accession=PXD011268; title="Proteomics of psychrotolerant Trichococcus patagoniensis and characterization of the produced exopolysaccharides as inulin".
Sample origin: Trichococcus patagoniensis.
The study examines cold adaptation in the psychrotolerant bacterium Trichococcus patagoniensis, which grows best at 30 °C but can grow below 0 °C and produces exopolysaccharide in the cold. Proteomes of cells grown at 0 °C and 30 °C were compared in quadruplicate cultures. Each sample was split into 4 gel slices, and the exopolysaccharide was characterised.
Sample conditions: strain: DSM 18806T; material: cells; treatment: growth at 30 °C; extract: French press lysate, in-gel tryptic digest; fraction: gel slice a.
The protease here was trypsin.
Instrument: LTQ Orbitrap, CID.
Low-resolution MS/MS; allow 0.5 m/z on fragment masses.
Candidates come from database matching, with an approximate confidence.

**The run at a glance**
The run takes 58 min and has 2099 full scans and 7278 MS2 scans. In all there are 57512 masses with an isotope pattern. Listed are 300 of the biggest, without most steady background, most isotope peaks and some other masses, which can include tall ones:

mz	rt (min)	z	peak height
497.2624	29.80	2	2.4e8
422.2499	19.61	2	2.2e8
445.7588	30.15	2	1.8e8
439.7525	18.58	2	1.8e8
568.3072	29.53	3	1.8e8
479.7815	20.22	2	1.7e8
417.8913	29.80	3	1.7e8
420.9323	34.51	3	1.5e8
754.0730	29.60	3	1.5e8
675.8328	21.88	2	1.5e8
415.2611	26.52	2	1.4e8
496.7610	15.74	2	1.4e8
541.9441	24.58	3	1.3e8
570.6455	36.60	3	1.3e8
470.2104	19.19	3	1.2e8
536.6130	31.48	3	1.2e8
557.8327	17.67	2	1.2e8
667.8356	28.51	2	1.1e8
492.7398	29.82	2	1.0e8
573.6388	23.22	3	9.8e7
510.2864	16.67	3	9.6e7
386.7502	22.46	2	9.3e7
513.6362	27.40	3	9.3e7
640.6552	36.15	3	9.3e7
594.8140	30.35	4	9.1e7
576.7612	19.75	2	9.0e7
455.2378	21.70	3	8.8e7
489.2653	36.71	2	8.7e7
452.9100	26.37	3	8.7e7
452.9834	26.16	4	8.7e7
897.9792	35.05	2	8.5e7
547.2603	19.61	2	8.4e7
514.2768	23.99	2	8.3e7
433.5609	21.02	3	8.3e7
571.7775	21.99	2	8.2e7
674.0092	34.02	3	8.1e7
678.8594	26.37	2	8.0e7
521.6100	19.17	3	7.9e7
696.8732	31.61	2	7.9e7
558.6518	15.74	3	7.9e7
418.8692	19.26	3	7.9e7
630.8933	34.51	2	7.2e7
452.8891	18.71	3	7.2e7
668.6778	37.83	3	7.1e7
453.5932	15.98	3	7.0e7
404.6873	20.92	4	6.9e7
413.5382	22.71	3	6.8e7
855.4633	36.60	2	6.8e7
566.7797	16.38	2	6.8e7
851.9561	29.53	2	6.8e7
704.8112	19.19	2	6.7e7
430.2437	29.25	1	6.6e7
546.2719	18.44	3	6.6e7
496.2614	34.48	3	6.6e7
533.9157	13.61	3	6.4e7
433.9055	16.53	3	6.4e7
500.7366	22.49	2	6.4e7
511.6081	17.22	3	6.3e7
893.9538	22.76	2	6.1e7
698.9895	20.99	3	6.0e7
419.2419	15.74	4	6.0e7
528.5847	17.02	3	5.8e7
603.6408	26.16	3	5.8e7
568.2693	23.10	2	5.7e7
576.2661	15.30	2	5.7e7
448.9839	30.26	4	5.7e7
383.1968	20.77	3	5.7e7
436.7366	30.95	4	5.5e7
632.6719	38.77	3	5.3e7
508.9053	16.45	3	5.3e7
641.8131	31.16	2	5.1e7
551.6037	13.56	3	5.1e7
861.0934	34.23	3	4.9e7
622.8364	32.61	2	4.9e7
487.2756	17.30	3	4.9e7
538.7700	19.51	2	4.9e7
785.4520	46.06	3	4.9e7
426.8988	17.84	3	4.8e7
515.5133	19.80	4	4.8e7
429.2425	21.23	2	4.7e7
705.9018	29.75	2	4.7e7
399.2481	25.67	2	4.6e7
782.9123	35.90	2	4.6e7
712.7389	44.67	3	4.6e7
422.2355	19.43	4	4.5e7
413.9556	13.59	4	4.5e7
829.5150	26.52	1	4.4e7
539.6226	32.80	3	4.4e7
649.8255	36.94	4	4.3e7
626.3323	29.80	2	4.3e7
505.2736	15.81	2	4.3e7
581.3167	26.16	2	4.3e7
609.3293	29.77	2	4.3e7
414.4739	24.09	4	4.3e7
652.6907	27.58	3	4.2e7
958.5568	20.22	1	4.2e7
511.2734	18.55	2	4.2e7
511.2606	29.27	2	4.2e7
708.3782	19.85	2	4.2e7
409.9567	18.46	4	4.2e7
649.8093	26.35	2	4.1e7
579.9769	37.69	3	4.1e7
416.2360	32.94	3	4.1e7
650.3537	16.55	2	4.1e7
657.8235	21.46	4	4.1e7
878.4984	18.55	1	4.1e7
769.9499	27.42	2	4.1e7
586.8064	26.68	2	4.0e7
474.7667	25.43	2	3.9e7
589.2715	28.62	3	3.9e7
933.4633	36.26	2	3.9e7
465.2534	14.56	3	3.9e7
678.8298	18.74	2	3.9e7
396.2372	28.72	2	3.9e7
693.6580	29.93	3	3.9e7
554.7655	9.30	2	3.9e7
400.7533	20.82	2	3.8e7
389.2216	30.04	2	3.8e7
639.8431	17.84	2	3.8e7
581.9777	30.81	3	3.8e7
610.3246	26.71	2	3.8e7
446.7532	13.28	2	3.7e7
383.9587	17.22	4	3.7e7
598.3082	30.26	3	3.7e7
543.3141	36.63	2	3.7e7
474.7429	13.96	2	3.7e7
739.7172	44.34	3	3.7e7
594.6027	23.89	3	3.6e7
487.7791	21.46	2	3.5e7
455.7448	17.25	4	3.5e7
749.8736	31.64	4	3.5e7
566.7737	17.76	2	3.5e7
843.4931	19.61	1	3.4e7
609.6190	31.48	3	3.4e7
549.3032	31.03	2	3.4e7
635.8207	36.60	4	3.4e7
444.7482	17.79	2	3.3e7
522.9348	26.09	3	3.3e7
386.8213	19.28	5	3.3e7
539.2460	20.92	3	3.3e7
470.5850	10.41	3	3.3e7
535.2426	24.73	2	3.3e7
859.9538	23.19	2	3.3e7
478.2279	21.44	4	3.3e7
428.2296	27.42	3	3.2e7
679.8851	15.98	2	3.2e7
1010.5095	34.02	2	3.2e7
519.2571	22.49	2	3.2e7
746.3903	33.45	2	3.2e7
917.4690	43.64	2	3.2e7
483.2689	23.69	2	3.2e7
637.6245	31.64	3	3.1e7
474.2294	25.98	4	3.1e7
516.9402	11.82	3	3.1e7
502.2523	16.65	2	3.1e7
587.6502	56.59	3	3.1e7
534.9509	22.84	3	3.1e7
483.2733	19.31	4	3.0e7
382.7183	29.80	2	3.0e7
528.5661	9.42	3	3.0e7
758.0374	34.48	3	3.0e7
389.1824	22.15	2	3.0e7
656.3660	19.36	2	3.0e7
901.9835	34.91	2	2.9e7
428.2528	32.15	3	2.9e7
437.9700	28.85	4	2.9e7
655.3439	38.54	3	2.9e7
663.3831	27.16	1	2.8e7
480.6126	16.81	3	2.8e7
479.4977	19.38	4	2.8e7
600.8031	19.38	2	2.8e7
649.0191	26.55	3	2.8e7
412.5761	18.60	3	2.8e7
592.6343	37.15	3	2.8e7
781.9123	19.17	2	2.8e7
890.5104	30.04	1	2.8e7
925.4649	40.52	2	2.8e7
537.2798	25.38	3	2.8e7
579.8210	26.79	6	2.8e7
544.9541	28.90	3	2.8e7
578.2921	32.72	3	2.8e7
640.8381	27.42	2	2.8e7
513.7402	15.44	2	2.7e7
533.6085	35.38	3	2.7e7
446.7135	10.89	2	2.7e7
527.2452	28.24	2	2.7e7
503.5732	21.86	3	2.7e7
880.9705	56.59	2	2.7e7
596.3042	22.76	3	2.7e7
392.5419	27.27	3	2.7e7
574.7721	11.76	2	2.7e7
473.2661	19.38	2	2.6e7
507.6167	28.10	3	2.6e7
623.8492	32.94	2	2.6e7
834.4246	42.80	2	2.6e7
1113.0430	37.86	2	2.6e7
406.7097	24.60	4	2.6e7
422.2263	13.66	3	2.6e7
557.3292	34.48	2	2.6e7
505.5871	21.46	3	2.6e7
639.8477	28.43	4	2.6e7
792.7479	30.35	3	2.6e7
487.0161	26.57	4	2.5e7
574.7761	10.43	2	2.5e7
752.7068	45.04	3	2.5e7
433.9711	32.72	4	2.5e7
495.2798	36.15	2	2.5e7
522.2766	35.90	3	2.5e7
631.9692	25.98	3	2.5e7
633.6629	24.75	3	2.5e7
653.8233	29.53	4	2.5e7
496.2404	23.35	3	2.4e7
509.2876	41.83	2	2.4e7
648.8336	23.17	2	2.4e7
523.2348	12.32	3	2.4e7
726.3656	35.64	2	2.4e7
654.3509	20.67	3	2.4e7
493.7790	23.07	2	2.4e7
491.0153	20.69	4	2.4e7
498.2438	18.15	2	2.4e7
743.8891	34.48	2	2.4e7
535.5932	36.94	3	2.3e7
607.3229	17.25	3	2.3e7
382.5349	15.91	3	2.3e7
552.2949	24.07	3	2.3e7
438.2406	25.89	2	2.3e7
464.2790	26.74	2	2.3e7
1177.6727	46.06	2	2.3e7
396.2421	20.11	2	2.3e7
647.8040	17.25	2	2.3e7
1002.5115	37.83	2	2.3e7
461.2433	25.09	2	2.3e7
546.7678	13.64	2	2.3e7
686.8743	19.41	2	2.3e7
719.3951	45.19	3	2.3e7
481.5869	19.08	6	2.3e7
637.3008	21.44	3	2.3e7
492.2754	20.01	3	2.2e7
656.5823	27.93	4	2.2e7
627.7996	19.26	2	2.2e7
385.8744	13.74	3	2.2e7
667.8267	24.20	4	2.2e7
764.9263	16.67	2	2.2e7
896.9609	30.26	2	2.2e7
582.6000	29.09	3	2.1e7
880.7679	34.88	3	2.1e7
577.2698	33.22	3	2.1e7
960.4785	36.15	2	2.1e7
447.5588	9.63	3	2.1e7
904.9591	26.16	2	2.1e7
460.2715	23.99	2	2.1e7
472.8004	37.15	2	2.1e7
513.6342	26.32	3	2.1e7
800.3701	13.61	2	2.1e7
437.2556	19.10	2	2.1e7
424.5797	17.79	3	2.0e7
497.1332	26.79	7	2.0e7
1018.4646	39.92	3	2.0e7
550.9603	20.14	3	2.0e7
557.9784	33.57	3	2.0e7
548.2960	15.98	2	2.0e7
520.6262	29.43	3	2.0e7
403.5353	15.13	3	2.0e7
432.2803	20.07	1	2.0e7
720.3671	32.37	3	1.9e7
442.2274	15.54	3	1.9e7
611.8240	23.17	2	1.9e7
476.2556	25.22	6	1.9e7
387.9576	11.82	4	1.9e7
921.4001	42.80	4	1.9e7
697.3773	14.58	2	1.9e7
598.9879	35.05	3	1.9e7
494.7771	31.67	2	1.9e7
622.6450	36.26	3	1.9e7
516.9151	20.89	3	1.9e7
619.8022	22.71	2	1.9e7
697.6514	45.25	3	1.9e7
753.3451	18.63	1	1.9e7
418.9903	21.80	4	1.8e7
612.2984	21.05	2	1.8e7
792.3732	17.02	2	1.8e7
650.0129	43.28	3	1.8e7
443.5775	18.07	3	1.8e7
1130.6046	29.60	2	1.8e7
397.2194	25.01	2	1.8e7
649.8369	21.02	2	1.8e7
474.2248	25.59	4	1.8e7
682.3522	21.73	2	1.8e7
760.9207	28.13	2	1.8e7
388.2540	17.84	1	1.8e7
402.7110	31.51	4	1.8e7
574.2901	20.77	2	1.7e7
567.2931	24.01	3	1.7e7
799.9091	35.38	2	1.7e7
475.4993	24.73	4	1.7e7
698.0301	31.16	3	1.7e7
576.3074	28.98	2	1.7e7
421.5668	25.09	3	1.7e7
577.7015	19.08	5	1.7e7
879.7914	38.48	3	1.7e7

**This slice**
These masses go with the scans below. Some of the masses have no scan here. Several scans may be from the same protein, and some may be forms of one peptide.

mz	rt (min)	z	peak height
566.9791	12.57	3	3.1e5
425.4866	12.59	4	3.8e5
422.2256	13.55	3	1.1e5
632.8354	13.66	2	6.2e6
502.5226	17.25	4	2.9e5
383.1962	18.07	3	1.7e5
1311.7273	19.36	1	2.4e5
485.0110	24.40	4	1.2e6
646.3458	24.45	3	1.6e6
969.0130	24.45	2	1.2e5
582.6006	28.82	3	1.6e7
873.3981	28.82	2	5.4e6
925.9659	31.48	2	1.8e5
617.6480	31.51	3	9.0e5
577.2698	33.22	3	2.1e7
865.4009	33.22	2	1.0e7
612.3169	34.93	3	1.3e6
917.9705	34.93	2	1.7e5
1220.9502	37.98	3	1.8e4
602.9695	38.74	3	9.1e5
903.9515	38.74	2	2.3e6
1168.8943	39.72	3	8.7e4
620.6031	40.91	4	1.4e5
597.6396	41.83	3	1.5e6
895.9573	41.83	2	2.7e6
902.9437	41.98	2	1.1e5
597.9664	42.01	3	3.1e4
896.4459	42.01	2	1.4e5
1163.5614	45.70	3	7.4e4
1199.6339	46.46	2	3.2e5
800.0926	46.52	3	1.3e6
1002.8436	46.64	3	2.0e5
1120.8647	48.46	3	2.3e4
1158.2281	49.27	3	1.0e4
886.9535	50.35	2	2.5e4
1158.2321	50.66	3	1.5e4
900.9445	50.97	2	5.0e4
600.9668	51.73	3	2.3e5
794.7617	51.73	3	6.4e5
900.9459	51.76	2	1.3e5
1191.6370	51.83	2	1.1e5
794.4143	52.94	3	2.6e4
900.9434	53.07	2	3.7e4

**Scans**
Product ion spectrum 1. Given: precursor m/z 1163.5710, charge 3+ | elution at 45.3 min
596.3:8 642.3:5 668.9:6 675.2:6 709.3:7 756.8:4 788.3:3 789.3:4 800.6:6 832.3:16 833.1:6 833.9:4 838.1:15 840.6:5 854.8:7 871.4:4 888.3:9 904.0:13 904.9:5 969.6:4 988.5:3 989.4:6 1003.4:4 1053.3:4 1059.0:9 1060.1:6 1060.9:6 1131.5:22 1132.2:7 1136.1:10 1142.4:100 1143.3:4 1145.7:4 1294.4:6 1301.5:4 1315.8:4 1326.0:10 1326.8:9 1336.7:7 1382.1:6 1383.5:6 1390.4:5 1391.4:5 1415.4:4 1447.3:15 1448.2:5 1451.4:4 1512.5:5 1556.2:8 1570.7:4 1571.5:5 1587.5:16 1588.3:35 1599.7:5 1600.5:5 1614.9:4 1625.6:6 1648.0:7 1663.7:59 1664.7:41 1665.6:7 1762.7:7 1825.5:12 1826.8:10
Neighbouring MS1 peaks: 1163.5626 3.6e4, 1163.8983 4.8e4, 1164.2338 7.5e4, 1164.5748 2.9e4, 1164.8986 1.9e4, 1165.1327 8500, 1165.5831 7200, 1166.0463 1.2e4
Candidates:
1. KADPAILEPMM(+15.99)AVEITVPDDYLGDVM(+15.99)GHVSSR: weak, 55%
2. KADPAILEPM(+15.99)MAVEITVPDDYLGDVM(+15.99)GHVSSR: weak, 45%
The fragments leave the site open.
Interpreted peaks under the best match: 596.3 b6, 642.3 y6, 668.9 y12^2+, 709.3 b7, 756.8 b14^2+, 789.3 y7, 832.3 y15^2+, 871.4 y8-17, 888.3 y8, 1003.4 y9, 1059.0 y29^3+, 1326.0 y24^2+, 1336.7 y12, 1383.5 b13, 1447.3 y26^2+, 1451.4 y13, 1570.7 b29^2+, 1587.5 y29^2+, 1625.6 b15, 1663.7 y15, 1664.7 y15 iso1, 1762.7 y16

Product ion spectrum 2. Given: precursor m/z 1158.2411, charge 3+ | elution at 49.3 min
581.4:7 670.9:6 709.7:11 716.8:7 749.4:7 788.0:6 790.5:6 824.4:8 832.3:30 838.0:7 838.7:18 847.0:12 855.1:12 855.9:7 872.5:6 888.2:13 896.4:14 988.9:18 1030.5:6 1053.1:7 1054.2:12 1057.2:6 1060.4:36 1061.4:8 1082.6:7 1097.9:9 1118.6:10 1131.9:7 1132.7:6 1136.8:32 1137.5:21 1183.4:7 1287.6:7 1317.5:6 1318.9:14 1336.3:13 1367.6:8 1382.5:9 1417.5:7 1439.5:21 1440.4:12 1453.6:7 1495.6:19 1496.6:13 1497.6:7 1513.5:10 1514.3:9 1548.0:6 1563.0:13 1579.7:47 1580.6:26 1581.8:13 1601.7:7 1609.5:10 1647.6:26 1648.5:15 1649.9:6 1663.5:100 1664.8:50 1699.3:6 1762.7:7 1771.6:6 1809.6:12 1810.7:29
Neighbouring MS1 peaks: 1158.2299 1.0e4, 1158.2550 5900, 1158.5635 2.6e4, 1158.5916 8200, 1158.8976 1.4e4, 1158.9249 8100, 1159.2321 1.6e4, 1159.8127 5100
Candidates:
1. KADPAILEPMMAVEITVPDDYLGDVM(+15.99)GHVSSR: very strong, 99%
Interpreted peaks: 832.3 y15^2+, 847.0 b16-18^2+ or y23^3+, 888.2 y8, 896.4 b17-18^2+, 988.9 y18^2+, 1060.4 y10, 1061.4 y10 iso1, 1336.3 y12, 1367.6 b13, 1382.5 y25^2+, 1439.5 y26^2+, 1495.6 y27^2+, 1513.5 b28^2+, 1563.0 b29^2+, 1579.7 y29^2+, 1609.5 b15, 1649.9 b31^2+, 1663.5 y15, 1762.7 y16, 1809.6 b17

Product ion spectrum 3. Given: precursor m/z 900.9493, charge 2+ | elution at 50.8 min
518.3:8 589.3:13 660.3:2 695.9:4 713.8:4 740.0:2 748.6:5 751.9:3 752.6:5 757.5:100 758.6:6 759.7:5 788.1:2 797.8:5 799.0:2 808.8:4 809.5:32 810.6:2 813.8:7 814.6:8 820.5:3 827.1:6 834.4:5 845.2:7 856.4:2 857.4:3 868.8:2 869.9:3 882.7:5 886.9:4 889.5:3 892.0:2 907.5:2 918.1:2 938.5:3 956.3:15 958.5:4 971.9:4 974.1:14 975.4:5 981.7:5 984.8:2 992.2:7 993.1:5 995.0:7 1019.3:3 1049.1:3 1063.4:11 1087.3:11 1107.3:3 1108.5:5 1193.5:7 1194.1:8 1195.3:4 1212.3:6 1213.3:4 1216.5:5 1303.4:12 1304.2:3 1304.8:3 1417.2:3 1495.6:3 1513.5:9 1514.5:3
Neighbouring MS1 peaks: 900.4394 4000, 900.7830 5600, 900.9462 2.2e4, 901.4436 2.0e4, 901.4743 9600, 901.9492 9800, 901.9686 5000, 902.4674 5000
Candidates:
1. SSIPLSEMFGYAT(+27.99)TLR: weak, 45%
2. SSIPLSEMFGYATT(+27.99)LR: weak, 45%
The fragments leave the site open.
Interpreted peaks under the best match: 518.3 y4, 589.3 y5, 757.5 y13^2+, 809.5 y7, 810.6 y7 iso1, 845.2 b8, 956.3 y8, 974.1 b9-18, 992.2 b9, 993.1 b9 iso1, 1087.3 y9, 1212.3 b11, 1213.3 b11 iso1, 1216.5 y10, 1303.4 y11, 1513.5 y13 or b14

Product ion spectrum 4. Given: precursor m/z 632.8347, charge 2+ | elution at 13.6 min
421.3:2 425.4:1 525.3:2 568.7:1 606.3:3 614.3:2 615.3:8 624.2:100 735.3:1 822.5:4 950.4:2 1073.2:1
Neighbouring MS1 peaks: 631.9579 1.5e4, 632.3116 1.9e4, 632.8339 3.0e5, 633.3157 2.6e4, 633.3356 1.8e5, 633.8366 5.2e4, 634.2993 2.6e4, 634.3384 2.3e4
Candidates:
1. QSVQSEGKFVR: very strong, 99%
Interpreted peaks: 525.3 y9^2+, 606.3 y5, 624.2 parent-18^2+, 822.5 y7, 950.4 y8

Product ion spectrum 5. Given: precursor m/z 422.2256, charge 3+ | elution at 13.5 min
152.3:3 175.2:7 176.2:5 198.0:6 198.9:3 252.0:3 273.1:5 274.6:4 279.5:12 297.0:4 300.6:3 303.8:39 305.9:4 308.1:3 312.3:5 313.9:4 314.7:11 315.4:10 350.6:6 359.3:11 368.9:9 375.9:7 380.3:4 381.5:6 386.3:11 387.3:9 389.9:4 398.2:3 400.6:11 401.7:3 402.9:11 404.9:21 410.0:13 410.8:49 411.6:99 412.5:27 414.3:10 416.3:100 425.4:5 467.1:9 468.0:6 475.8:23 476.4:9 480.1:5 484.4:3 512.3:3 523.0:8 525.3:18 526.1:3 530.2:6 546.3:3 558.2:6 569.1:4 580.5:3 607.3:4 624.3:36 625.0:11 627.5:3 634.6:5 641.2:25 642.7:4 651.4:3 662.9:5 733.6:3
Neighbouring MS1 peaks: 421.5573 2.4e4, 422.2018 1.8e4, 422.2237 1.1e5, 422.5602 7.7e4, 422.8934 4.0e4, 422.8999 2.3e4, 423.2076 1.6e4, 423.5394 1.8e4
Candidates:
1. QSVQSEGKFVR: very strong, 99%
Interpreted peaks: 175.2 y1, 303.8 y5^2+, 402.9 y7-18^2+, 411.6 y7^2+, 416.3 parent-18^3+, 475.8 y8^2+, 525.3 y9^2+, 530.2 b5, 641.2 b6-18

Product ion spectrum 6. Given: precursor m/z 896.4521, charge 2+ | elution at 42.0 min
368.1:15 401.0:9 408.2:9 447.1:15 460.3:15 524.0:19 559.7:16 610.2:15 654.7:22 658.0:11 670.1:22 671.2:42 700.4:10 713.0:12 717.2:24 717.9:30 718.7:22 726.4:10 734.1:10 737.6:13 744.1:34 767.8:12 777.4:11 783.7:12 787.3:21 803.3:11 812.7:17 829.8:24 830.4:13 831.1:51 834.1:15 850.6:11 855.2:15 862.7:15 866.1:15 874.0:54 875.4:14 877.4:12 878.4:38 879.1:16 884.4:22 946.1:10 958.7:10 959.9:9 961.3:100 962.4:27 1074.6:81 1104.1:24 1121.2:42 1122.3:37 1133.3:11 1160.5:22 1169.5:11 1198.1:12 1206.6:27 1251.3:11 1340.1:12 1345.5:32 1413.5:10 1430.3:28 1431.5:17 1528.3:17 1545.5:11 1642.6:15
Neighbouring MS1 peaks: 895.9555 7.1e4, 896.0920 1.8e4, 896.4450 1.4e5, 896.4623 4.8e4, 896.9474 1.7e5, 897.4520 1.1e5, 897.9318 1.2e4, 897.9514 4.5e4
Candidates:
1. DAMEN(+0.98)GVLAGYPLVDVK: strong, 90%
Interpreted peaks: 447.1 b4, 670.1 y6, 717.9 b7, 831.1 b8, 961.3 y9, 962.4 y9 iso1, 1074.6 y10, 1345.5 y13, 1413.5 b14-18

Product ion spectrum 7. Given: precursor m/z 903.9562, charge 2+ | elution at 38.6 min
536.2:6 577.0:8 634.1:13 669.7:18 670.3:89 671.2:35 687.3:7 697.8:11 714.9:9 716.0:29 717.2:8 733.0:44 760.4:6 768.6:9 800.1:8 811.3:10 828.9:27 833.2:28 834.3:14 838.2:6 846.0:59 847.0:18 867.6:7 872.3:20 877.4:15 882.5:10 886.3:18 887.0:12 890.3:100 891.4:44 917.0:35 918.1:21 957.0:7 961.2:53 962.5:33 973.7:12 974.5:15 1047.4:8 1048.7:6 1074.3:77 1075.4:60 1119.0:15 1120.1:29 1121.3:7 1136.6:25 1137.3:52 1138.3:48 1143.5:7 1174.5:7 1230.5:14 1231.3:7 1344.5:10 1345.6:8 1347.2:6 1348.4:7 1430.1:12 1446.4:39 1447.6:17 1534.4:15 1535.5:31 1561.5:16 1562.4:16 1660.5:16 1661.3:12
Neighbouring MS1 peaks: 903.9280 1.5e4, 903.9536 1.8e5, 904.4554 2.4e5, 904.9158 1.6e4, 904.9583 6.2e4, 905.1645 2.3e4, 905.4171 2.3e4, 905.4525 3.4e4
Against scan 6, this peptide measures about 15.01 Da heavier. Shared peaks include that scan's y6, y9 and y10. Moved by the same mass: that scan's b7 to 733.0.
Candidates:
1. DAM(+15.99)ENGVLAGYPLVDVK: very strong, 99%
Interpreted peaks: 577.0 b5, 634.1 b6, 670.3 y6, 671.2 y6 iso1, 716.0 b7-17, 717.2 b7-17 iso1, 733.0 b7, 833.2 y7, 834.3 y7 iso1, 846.0 b8 or y16^2+, 890.3 y8, 891.4 y8 iso1, 917.0 b9, 918.1 b9 iso1, 961.2 y9, 1074.3 y10, 1075.4 y10 iso1, 1137.3 b11, 1230.5 y12, 1231.3 y12 iso1, 1344.5 y13, 1345.6 y13 iso1, 1347.2 b13, 1446.4 b14, 1561.5 b15, 1562.4 b15 iso1, 1660.5 b16, 1661.3 b16 iso1

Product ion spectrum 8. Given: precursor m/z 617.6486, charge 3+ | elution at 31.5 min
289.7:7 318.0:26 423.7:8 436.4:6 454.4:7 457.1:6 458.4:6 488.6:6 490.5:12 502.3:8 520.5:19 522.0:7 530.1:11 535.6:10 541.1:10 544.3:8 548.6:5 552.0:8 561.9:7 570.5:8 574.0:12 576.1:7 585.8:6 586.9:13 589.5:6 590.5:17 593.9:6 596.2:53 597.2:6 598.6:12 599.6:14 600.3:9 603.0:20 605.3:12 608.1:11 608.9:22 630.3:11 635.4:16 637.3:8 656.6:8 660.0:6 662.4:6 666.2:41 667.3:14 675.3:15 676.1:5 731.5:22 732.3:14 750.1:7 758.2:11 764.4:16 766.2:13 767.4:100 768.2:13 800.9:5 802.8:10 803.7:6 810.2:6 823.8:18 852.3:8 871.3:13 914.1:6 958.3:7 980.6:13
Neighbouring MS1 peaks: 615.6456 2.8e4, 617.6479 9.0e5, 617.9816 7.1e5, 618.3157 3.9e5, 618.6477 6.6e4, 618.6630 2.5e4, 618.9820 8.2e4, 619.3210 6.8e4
Candidates:
1. M(+15.99)GIALQKLSEEDPTFR: very strong, 99%
Interpreted peaks: 318.0 b3 or y5^2+, 436.4 b8^2+, 502.3 b5, 520.5 y4, 608.9 b11^2+, 630.3 b6, 635.4 y5, 666.2 b12^2+, 675.3 y11^2+, 764.4 y6, 767.4 y13^2+, 980.6 y8

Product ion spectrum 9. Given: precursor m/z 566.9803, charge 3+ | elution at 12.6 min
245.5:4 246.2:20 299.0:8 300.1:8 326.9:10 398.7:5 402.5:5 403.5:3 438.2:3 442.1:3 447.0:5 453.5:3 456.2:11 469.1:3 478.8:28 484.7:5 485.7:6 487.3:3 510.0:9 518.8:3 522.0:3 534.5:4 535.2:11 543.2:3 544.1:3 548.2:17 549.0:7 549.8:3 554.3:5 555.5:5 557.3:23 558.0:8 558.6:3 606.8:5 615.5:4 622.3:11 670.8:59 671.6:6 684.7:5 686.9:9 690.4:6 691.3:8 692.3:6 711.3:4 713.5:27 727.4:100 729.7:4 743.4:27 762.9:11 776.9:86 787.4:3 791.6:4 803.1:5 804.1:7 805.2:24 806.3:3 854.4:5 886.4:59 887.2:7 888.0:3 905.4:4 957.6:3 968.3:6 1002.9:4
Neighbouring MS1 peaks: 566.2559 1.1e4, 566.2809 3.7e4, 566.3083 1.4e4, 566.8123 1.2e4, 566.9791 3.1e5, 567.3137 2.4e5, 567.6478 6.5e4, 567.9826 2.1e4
Candidates:
1. GRIEGTEARGNAQIVK: very strong, 99%
Interpreted peaks: 246.2 y2, 438.2 b4-18, 456.2 b4, 478.8 y9^2+, 485.7 b9^2+, 487.3 y4, 548.2 y15^3+, 606.8 b12^2+, 622.3 y12^2+, 670.8 b13^2+, 686.9 y13^2+, 727.4 b14^2+, 743.4 b7 or y14^2+, 776.9 b15^2+

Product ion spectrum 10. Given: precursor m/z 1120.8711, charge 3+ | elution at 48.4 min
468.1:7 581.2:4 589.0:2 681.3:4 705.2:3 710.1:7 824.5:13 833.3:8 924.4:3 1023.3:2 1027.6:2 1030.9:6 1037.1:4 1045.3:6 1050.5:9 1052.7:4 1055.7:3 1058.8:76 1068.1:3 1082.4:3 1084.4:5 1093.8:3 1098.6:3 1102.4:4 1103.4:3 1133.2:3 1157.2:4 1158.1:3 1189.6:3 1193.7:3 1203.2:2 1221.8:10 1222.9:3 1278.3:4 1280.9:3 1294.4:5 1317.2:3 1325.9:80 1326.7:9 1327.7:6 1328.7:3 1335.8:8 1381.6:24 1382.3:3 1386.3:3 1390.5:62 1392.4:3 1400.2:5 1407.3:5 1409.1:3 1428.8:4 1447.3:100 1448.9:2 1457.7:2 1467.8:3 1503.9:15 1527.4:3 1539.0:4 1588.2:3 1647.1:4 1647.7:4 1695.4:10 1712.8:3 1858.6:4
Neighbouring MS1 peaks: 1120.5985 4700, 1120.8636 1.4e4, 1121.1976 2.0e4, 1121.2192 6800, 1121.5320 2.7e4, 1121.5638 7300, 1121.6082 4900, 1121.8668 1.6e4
Candidates:
1. ADPAILEPM(+15.99)M(+15.99)AVEITVPDDYLGDVMGHVSSR: strong, 90%
Interpreted peaks: 468.1 b5, 581.2 b6, 710.1 b7, 824.5 y15^2+, 924.4 y17^2+, 1045.3 y19^2+, 1058.8 y29^3+, 1102.4 b20^2+, 1294.4 b24^2+, 1325.9 y24^2+, 1381.6 y25-18^2+, 1390.5 y25^2+, 1400.2 b13, 1447.3 y26^2+, 1503.9 y27^2+, 1539.0 y28^2+, 1695.4 b16-18

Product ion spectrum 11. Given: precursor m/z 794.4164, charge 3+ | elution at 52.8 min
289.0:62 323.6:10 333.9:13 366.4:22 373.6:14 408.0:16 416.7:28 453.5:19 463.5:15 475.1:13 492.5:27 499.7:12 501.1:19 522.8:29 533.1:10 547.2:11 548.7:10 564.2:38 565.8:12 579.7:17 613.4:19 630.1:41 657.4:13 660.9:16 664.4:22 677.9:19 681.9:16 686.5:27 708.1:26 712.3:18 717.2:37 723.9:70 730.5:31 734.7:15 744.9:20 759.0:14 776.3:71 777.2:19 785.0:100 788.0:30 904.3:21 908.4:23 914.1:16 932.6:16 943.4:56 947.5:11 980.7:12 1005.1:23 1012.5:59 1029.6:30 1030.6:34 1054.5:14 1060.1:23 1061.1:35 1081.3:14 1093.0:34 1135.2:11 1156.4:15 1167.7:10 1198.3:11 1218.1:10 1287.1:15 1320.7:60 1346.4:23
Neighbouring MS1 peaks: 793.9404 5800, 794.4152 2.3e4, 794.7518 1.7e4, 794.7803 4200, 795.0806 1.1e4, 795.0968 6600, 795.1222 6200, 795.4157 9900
Candidates:
1. (-17.03)-QVILESM(+15.99)NFPEPVIEVAIEPK: strong, 90%
Interpreted peaks: 579.7 b10^2+, 660.9 y12^2+, 785.0 y7, 788.0 parent-18^3+, 908.4 y16^2+, 914.1 b8, 1005.1 b18^2+, 1029.6 y18^2+, 1061.1 b9, 1135.2 y20^2+

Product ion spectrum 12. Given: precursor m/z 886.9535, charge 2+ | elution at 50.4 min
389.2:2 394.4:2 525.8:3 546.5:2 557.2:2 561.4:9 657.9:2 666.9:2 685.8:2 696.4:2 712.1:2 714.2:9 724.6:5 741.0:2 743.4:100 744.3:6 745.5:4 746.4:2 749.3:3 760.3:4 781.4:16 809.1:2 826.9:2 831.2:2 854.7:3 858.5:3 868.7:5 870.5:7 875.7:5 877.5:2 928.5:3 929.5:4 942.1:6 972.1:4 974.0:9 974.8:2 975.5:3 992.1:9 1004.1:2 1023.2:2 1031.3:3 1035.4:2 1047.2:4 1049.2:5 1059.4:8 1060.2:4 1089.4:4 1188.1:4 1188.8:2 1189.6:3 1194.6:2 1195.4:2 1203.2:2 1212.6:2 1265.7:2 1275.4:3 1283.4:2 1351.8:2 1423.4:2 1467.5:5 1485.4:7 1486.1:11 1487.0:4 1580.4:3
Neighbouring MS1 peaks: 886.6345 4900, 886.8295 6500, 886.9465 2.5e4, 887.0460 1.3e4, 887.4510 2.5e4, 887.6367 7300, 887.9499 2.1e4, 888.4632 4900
Candidates:
1. SSIPLSEMFGYATTLR: very strong, 99%
Interpreted peaks: 389.2 y3, 557.2 a6, 561.4 y5, 714.2 b7, 743.4 y13^2+, 781.4 y7, 928.5 y8, 992.1 b9, 1031.3 b10-18, 1049.2 b10, 1059.4 y9, 1060.2 y9 iso1, 1275.4 y11, 1283.4 b12

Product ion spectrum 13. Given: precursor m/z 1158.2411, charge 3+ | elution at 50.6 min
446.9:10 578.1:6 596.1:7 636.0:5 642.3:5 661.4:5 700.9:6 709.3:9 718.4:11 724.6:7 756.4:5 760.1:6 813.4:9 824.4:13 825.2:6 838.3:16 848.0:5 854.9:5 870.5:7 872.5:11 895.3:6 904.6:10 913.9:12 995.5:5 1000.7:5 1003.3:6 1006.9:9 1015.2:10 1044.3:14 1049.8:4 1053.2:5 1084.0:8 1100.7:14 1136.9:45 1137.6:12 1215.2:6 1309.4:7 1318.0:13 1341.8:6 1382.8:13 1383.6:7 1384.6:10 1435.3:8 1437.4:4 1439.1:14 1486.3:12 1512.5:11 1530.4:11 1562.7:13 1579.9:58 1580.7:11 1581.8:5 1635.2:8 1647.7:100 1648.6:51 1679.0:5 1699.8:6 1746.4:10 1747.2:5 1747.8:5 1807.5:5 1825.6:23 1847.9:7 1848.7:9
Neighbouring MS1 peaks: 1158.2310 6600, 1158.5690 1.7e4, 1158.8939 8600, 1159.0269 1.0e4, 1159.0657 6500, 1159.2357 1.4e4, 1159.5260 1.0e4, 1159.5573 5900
The same precursor as scan 2. A modification may sit on another residue here, which would move the fragments between the two sites. Recurring here: that scan's b29^2+, y25^2+, y26^2+ and y29^2+.
Candidates:
1. KADPAILEPMM(+15.99)AVEITVPDDYLGDVMGHVSSR: weak, 50%
2. KADPAILEPM(+15.99)MAVEITVPDDYLGDVMGHVSSR: weak, 40%
The fragments leave the site open.
Interpreted peaks under the best match: 578.1 b6-18, 596.1 b6, 642.3 y6, 709.3 b7, 718.4 y13^2+, 813.4 b15^2+, 824.4 y15^2+, 838.3 b8, 854.9 b16-18^2+, 872.5 y8, 904.6 b17-18^2+, 913.9 b17^2+, 1044.3 y10, 1215.2 b22^2+, 1318.0 y24^2+, 1382.8 y25^2+, 1439.1 y26^2+, 1512.5 b14, 1562.7 b29^2+, 1579.9 y29^2+, 1647.7 y15, 1648.6 y15 iso1, 1746.4 y16, 1747.2 y16 iso1, 1825.6 b17, 1847.9 y17, 1848.7 y17 iso1

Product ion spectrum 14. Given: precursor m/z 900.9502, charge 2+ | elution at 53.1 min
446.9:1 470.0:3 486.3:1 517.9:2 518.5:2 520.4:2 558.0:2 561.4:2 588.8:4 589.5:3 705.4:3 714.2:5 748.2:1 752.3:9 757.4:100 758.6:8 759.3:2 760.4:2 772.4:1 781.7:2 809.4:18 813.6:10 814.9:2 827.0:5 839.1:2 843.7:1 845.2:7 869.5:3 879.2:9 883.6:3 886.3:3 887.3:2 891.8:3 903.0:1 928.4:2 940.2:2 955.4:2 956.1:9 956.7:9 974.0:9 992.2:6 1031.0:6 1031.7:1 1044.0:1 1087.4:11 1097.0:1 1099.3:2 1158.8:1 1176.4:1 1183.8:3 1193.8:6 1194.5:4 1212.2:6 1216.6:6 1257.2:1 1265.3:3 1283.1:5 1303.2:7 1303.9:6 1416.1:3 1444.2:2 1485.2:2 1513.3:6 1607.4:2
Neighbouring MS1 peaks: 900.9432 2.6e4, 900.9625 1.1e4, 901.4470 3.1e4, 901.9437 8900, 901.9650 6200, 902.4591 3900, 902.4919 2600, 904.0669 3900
Candidates:
1. SSIPLSEMFGYAT(+27.99)TLR: weak, 45%
2. SSIPLSEMFGYATT(+27.99)LR: weak, 45%
The fragments leave the site open.
Interpreted peaks under the best match: 714.2 b7, 752.3 y6, 757.4 y13^2+, 809.4 y7, 813.6 y14^2+, 845.2 b8, 891.8 parent-18^2+, 956.1 y8, 974.0 b9-18, 992.2 b9, 1087.4 y9, 1194.5 b11-18, 1212.2 b11, 1265.3 b12-18, 1303.2 y11

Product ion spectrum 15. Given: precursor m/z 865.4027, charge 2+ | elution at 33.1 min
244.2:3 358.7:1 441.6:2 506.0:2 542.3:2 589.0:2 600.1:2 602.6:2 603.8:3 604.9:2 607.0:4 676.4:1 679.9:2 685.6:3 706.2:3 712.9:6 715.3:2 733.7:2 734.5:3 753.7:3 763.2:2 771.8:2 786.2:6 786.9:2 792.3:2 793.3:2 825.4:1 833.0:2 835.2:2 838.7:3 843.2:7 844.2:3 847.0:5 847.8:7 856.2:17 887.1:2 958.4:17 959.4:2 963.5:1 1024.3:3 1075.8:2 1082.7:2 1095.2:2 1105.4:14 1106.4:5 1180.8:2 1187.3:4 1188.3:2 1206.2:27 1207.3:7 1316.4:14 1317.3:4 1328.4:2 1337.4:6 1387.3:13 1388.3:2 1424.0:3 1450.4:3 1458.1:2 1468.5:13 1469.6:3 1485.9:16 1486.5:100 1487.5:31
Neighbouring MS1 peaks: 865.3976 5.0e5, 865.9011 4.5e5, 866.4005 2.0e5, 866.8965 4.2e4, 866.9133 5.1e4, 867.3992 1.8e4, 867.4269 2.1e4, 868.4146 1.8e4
Candidates:
1. GTFSMTFDHYEAVPK: very strong, 99%
Interpreted peaks: 244.2 y2, 506.0 b5-18, 603.8 y10^2+, 607.0 b6-18, 706.2 y6, 712.9 y12^2+, 786.2 y13^2+, 843.2 y7, 844.2 y7 iso1, 856.2 parent-18^2+, 887.1 b8, 958.4 y8, 959.4 y8 iso1, 1024.3 b9, 1105.4 y9, 1106.4 y9 iso1, 1187.3 b10, 1206.2 y10, 1207.3 y10 iso1, 1316.4 b11, 1317.3 b11 iso1, 1337.4 y11, 1387.3 b12, 1388.3 b12 iso1, 1468.5 b13-18, 1469.6 b13-18 iso1, 1486.5 b13, 1487.5 b13 iso1

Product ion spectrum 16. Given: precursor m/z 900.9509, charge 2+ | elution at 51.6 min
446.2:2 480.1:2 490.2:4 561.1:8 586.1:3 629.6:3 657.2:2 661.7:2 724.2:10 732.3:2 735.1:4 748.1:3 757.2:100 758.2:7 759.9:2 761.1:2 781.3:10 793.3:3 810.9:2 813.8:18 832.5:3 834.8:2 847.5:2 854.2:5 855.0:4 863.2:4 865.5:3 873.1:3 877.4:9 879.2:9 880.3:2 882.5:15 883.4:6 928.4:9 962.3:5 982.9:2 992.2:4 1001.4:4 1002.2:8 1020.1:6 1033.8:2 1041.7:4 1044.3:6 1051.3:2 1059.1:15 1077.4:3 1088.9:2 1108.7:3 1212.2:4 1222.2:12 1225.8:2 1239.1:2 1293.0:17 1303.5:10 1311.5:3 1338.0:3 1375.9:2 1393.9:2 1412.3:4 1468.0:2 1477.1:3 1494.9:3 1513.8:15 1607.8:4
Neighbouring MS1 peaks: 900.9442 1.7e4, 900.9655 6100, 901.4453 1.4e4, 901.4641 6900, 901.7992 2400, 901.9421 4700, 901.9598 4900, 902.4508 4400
Against scan 12, this peptide measures about 27.99 Da heavier. Shared peaks include scan 12's y5, y7 and y8. Shifted by that mass, divided by the ion's charge: that scan's b10 to 1077.4, b12 to 1311.5, y11 to 1303.5, y13^2+ to 757.2.
Candidates:
1. SSIPLS(+27.99)EMFGYATTLR: strong, 85%
2. something else: very weak, 15%
Interpreted peaks: 480.1 b5-18, 490.2 y4, 561.1 y5, 724.2 y6 or b7-18, 757.2 y13^2+, 781.3 y7, 813.8 y14^2+, 873.1 b8, 928.4 y8, 1002.2 b9-18, 1059.1 y9 or b10-18, 1077.4 b10, 1303.5 y11, 1311.5 b12, 1412.3 b13, 1513.8 y13 or b14

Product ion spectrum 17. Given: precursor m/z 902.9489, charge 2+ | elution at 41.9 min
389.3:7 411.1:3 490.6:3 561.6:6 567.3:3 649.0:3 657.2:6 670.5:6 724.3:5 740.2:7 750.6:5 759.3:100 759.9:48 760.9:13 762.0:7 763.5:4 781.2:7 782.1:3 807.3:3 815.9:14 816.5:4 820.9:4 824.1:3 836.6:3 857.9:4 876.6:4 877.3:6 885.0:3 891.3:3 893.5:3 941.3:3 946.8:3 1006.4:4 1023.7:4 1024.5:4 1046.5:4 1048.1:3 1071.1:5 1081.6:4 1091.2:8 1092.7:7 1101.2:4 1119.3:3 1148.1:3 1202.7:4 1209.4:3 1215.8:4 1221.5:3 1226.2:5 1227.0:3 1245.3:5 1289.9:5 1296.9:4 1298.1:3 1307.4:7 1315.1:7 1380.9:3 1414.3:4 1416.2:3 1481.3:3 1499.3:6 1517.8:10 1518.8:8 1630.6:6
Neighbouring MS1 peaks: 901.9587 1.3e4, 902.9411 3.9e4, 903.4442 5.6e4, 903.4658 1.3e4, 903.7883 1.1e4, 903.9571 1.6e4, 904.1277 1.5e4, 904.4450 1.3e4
Relative to scan 12, this peptide measures about 31.99 Da heavier. Recurring here: scan 12's y3 and y7. Moved by the same mass, divided by the ion's charge: that scan's y11 to 1307.4, y13^2+ to 759.3.
Candidates:
1. SSIPLSEM(+31.99)FGYATTLR: strong, 90%
Interpreted peaks: 389.3 y3, 567.3 b6-18, 724.3 y6, 759.3 y13^2+, 781.2 y7, 782.1 y7 iso1, 815.9 y14^2+, 877.3 b8, 1006.4 b9-18, 1307.4 y11, 1517.8 y13 or b14

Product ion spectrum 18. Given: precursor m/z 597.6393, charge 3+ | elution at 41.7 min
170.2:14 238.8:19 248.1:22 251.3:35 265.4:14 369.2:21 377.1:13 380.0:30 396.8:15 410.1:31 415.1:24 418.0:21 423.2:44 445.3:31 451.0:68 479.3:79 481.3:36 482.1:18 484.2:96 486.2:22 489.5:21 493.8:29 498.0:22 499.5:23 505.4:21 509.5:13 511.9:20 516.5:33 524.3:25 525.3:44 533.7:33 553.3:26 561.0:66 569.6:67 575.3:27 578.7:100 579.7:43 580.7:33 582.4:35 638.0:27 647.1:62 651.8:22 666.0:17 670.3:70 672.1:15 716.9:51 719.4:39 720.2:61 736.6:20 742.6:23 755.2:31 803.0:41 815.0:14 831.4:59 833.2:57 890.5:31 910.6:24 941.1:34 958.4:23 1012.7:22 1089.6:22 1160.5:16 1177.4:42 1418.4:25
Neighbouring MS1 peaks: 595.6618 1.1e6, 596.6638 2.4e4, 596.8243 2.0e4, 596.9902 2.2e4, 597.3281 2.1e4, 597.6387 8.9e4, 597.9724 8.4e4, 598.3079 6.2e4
Relative to scan 7, this peptide measures about 16.00 Da lighter. Shared peaks include scan 7's y6, y7 and y8.
Candidates:
1. DAMENGVLAGYPLVDVK: strong, 90%
Interpreted peaks: 451.0 b9^2+, 481.3 y9^2+, 561.0 b5 or b11^2+, 666.0 b13^2+, 670.3 y6, 803.0 y15^2+, 833.2 y7, 890.5 y8, 958.4 b10

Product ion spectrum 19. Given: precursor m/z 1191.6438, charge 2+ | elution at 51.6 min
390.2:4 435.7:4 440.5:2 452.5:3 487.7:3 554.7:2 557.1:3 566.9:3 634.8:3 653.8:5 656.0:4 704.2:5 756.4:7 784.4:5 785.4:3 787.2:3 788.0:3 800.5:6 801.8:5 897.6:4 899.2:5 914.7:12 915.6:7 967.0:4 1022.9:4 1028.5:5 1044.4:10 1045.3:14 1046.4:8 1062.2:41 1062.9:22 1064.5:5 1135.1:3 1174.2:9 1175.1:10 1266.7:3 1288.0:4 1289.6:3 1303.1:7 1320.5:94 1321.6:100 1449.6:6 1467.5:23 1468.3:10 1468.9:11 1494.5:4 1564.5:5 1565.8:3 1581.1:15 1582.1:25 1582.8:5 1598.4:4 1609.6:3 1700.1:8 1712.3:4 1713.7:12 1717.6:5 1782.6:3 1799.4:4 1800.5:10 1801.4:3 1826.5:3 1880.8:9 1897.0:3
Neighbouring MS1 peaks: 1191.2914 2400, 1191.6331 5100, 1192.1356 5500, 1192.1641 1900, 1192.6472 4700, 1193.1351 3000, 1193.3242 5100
Candidates:
1. QVILESMNFPEPVIEVAIEPK: strong, 90%
Interpreted peaks: 784.4 b7-17, 897.6 b8-18, 1320.5 y12, 1581.1 b14-17, 1582.1 y14, 1897.0 b17

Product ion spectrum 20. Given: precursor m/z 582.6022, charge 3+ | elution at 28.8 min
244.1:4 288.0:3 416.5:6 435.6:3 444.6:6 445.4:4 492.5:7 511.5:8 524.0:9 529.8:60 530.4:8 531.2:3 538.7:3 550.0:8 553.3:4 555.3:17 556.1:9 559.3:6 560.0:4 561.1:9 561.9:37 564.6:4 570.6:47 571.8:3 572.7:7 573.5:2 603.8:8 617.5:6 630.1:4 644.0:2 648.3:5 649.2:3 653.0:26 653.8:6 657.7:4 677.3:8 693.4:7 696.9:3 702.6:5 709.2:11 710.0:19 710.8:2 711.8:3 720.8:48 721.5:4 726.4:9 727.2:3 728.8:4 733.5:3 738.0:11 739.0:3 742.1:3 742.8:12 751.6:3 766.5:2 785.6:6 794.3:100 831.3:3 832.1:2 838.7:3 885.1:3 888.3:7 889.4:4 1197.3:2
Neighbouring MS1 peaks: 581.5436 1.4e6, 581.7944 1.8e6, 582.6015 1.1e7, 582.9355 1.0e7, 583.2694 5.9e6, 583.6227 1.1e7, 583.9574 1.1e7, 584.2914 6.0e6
Compared with scan 15, the neutral mass is about 15.99 Da heavier. Shared peaks include scan 15's y2 and y10^2+. Shifted by that mass, divided by the ion's charge: scan 15's y12^2+ to 720.8, y13^2+ to 794.3.
Candidates:
1. GTFSM(+15.99)TFDHYEAVPK: very strong, 98%
Interpreted peaks: 244.1 y2, 524.0 y13-18^3+, 529.8 y13^3+, 553.3 y9^2+, 603.8 y10^2+, 677.3 y11^2+, 720.8 y12^2+, 742.8 b13-18^2+, 794.3 y13^2+

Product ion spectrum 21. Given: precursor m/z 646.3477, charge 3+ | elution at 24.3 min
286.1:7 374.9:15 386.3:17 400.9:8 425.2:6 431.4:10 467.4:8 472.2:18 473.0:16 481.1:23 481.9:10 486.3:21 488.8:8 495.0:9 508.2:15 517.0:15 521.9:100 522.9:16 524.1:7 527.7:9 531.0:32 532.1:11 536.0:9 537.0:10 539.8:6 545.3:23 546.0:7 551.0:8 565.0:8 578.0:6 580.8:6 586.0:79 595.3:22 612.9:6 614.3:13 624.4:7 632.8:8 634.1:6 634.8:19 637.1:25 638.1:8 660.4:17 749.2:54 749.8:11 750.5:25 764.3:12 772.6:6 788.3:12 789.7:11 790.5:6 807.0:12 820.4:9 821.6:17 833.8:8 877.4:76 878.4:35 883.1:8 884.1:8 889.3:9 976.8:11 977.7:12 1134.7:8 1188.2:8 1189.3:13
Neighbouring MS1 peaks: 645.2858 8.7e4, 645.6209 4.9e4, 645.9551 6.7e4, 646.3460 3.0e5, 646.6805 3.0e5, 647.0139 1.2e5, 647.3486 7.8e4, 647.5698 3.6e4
Candidates:
1. REFKVEATVGAPQVSYR: very strong, 99%
Interpreted peaks: 286.1 b2, 425.2 y3, 472.2 b13^3+ or b8-18^2+, 481.1 b8^2+, 488.8 y9^2+, 521.9 b9-18^2+, 531.0 b9^2+, 539.8 y10^2+, 586.0 b11-18^2+, 595.3 b11^2+, 660.4 b5, 749.2 y6, 820.4 y7, 877.4 y8, 878.4 y8 iso1

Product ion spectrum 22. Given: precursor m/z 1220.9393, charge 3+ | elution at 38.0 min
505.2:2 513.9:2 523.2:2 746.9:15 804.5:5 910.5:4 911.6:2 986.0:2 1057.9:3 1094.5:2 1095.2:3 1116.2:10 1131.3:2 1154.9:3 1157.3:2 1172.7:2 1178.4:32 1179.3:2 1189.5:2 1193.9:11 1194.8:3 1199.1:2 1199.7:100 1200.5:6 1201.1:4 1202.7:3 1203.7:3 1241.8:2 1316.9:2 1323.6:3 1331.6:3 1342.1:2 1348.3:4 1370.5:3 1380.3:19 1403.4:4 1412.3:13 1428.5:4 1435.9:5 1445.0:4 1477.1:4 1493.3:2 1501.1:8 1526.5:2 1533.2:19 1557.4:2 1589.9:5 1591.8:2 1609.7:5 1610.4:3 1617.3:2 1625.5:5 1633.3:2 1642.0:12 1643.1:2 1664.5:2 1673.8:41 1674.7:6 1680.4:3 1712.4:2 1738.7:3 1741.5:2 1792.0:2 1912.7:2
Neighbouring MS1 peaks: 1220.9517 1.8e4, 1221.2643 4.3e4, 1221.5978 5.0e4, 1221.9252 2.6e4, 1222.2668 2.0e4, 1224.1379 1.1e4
Candidates:
1. KADPAILEPM(+31.99)MAVEITVPDDYLGDVM(+15.99)GHVSSRR: very weak, 20%
2. KADPAILEPMM(+31.99)AVEITVPDDYLGDVM(+15.99)GHVSSRR: very weak, 20%
3. something else: weak, 60%
The fragments leave the site open.
Interpreted peaks under the best match: 505.2 y4, 746.9 y13^2+, 804.5 y14^2+, 910.5 y16^2+, 1116.2 y30^3+, 1178.4 y32^3+, 1199.7 y11-17, 1412.3 y25^2+, 1533.2 y27^2+, 1625.5 y29^2+, 1642.0 b15, 1643.1 b15 iso1, 1673.8 y30^2+

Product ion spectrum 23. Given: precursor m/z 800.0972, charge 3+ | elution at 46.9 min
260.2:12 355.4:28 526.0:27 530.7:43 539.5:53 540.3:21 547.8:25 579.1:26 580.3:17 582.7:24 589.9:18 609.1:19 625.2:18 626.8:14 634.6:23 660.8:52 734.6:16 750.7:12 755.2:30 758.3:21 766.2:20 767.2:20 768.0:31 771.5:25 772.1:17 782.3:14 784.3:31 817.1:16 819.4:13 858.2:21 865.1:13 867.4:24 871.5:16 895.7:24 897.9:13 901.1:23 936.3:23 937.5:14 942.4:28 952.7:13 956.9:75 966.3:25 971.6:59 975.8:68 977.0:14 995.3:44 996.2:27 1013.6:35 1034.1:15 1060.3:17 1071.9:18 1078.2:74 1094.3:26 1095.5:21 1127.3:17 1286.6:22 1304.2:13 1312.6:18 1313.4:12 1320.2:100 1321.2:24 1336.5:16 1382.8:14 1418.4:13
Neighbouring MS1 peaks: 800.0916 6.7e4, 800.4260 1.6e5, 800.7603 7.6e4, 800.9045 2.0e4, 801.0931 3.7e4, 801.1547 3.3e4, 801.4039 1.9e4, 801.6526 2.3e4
Against scan 11, the neutral mass is about 17.04 Da heavier. The peaks in common include that scan's y12^2+. Moved by the same mass, divided by the ion's charge: that scan's b9 to 1078.2, b18^2+ to 1013.6.
Candidates:
1. QVILESM(+15.99)NFPEPVIEVAIEPK: strong, 90%
Interpreted peaks: 547.8 y10^2+, 579.1 b10-18^2+, 660.8 y12^2+, 734.6 y13^2+, 750.7 b13^2+, 782.3 y14-18^2+, 817.1 b7, 865.1 y15^2+, 956.9 b17^2+, 1013.6 b18^2+, 1078.2 b9, 1094.3 y10, 1304.2 b11, 1320.2 y12, 1321.2 y12 iso1

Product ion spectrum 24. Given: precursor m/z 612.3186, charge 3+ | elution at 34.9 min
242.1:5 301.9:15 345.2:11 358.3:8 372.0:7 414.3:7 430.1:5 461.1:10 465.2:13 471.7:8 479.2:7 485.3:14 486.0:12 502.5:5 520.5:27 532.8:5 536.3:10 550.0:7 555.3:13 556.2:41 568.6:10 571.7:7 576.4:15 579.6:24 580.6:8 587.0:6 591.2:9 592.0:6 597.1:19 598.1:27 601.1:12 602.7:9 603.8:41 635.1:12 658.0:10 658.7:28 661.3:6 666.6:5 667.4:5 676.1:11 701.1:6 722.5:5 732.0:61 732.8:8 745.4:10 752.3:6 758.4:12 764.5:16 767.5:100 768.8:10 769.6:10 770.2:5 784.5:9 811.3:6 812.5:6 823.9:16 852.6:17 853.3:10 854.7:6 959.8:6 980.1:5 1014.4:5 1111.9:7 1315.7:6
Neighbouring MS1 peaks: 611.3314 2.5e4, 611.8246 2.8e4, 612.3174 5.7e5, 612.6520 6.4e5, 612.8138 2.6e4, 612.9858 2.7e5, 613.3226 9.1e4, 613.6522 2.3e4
Against scan 8, the neutral mass is about 15.99 Da lighter. The peaks in common include that scan's y5 and y13^2+. Moved by the same mass, divided by the ion's charge: scan 8's b5 to 486.0, b11^2+ to 601.1, b12^2+ to 658.7.
Candidates:
1. MGIALQKLSEEDPTFR: very strong, 99%
Interpreted peaks: 301.9 b3, 471.7 b9^2+, 486.0 b5, 536.3 b10^2+, 568.6 y15^3+, 597.1 b6-17, 601.1 b11^2+, 635.1 y5, 658.7 b12^2+, 732.0 y12^2+, 758.4 y13-18^2+, 767.5 y13^2+, 823.9 y14^2+, 852.6 y15^2+, 980.1 y8

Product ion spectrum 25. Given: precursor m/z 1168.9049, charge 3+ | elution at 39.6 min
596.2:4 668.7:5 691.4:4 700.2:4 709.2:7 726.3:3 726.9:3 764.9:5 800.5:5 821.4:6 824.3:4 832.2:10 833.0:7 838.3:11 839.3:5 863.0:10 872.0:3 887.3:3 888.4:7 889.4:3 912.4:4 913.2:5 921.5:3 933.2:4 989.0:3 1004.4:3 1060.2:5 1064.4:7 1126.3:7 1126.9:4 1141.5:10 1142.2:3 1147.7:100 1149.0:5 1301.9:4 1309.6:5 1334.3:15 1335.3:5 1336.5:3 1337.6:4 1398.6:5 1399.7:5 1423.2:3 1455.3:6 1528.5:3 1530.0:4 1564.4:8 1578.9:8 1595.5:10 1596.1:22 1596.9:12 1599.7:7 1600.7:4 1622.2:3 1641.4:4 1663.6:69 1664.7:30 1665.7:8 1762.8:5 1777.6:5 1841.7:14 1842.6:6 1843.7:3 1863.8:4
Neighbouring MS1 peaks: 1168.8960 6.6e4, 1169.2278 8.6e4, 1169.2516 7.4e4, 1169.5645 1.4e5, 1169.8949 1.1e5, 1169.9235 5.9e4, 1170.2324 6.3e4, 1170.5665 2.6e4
Candidates:
1. KADPAILEPMM(+31.99)AVEITVPDDYLGDVM(+15.99)GHVSSR: weak, 45%
2. KADPAILEPM(+31.99)MAVEITVPDDYLGDVM(+15.99)GHVSSR: weak, 40%
The fragments leave the site open.
Interpreted peaks under the best match: 596.2 b6, 668.7 y12^2+, 700.2 b13^2+, 726.3 y13^2+, 764.9 b14^2+, 832.2 y15^2+, 838.3 b8, 839.3 b8 iso1, 863.0 b16-18^2+, 872.0 b16^2+, 888.4 y8, 889.4 y8 iso1, 921.5 b17^2+, 989.0 y18^2+, 1334.3 y24^2+, 1398.6 y25^2+, 1399.7 b13, 1455.3 y26^2+, 1596.1 y29^2+, 1622.2 b30^2+, 1663.6 y15, 1664.7 y15 iso1, 1762.8 y16, 1841.7 b17, 1842.6 b17 iso1, 1863.8 y17

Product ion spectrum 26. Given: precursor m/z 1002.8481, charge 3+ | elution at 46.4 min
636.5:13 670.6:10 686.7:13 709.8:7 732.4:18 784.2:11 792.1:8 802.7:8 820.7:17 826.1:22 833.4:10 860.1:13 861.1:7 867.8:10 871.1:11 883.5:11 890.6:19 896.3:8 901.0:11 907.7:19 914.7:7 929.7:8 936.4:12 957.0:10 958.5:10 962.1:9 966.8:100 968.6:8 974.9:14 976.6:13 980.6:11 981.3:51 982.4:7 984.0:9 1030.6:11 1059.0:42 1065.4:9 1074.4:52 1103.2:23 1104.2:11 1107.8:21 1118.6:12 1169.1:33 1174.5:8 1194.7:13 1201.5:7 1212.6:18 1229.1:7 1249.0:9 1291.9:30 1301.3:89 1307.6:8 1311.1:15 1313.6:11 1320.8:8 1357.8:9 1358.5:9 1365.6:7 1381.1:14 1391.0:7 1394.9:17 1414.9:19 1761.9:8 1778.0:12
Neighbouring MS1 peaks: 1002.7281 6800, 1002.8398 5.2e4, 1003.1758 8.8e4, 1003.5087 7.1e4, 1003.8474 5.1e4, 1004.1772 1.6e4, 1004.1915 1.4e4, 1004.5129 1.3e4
Compared with scan 7, the neutral mass is about 1199.62 Da heavier. The peaks in common include scan 7's y6, y7, y8 and y10.
Candidates:
1. EYIPAVEAGLRDAM(+15.99)EN(+0.98)GVLAGYPLVDVK: moderate, 80%
2. something else: very weak, 20%
Interpreted peaks: 670.6 y6, 833.4 y7, 890.6 y8, 966.8 b18^2+, 1059.0 b20^2+, 1074.4 y10, 1103.2 y21^2+, 1169.1 b22^2+, 1212.6 y12-18, 1301.3 y25^2+, 1357.8 y26^2+ or a13, 1381.1 b26^2+

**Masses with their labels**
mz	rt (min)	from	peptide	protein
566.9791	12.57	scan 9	GRIEGTEARGNAQIVK	fusA
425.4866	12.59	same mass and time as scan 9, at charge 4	GRIEGTEARGNAQIVK	fusA
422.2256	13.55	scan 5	QSVQSEGKFVR	fusA
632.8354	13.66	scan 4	QSVQSEGKFVR	fusA
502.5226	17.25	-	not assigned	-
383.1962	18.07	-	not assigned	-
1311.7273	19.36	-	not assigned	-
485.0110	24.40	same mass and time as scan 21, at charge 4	REFKVEATVGAPQVSYR	fusA
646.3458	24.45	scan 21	REFKVEATVGAPQVSYR	fusA
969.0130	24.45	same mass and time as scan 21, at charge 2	REFKVEATVGAPQVSYR	fusA
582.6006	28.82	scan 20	GTFSM(+15.99)TFDHYEAVPK	fusA
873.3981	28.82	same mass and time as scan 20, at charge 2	GTFSM(+15.99)TFDHYEAVPK	fusA
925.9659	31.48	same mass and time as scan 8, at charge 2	M(+15.99)GIALQKLSEEDPTFR	fusA
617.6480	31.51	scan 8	M(+15.99)GIALQKLSEEDPTFR	fusA
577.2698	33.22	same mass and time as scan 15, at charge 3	GTFSMTFDHYEAVPK	fusA
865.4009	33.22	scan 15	GTFSMTFDHYEAVPK	fusA
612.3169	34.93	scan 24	MGIALQKLSEEDPTFR	fusA
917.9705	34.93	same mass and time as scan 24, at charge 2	MGIALQKLSEEDPTFR	fusA
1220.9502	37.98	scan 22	KADPAILEPM(+31.99)MAVEITVPDDYLGDVM(+15.99)GHVSSRR (only a guess)	fusA, if the peptide is right
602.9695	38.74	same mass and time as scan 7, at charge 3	DAM(+15.99)ENGVLAGYPLVDVK	fusA
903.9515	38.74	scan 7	DAM(+15.99)ENGVLAGYPLVDVK	fusA
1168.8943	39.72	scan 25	KADPAILEPMM(+31.99)AVEITVPDDYLGDVM(+15.99)GHVSSR (site uncertain)	fusA
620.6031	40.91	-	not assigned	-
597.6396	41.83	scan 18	DAMENGVLAGYPLVDVK	fusA
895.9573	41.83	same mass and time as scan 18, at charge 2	DAMENGVLAGYPLVDVK	fusA
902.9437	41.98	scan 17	SSIPLSEM(+31.99)FGYATTLR	fusA
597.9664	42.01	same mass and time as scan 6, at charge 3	DAMEN(+0.98)GVLAGYPLVDVK	fusA
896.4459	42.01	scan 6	DAMEN(+0.98)GVLAGYPLVDVK	fusA
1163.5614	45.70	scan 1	KADPAILEPMM(+15.99)AVEITVPDDYLGDVM(+15.99)GHVSSR (site uncertain)	fusA
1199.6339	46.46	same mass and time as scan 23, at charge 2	QVILESM(+15.99)NFPEPVIEVAIEPK	fusA
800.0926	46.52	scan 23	QVILESM(+15.99)NFPEPVIEVAIEPK	fusA
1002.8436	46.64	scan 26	EYIPAVEAGLRDAM(+15.99)EN(+0.98)GVLAGYPLVDVK (uncertain)	fusA, if the peptide is right
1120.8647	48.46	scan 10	ADPAILEPM(+15.99)M(+15.99)AVEITVPDDYLGDVMGHVSSR	fusA
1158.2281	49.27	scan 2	KADPAILEPMMAVEITVPDDYLGDVM(+15.99)GHVSSR	fusA
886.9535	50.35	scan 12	SSIPLSEMFGYATTLR	fusA
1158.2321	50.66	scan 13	KADPAILEPMM(+15.99)AVEITVPDDYLGDVMGHVSSR (site uncertain)	fusA
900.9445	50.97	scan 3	SSIPLSEMFGYAT(+27.99)TLR (site uncertain)	fusA
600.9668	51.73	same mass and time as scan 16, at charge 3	SSIPLS(+27.99)EMFGYATTLR	fusA
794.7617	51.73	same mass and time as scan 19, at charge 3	QVILESMNFPEPVIEVAIEPK	fusA
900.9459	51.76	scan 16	SSIPLS(+27.99)EMFGYATTLR	fusA
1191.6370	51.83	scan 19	QVILESMNFPEPVIEVAIEPK	fusA
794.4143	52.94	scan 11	(-17.03)-QVILESM(+15.99)NFPEPVIEVAIEPK	fusA
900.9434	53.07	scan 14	SSIPLSEMFGYAT(+27.99)TLR (site uncertain)	fusA

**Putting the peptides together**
- Scans 1, 2, 3, 4, 5, 6, 7, 8, 9, 10, 11, 12, 13, 14, 15, 16, 17, 18, 19, 20, 21, 23, 24 and 25: 10 peptides of Elongation factor G (fusA, A0A2T5IP98). These scans cover residues 395-415, 423-438, 467-483, 488-498, 547-563, 595-626, 628-659 and 666-680 of its 696 residues. Scans 22 and 26 may belong here too.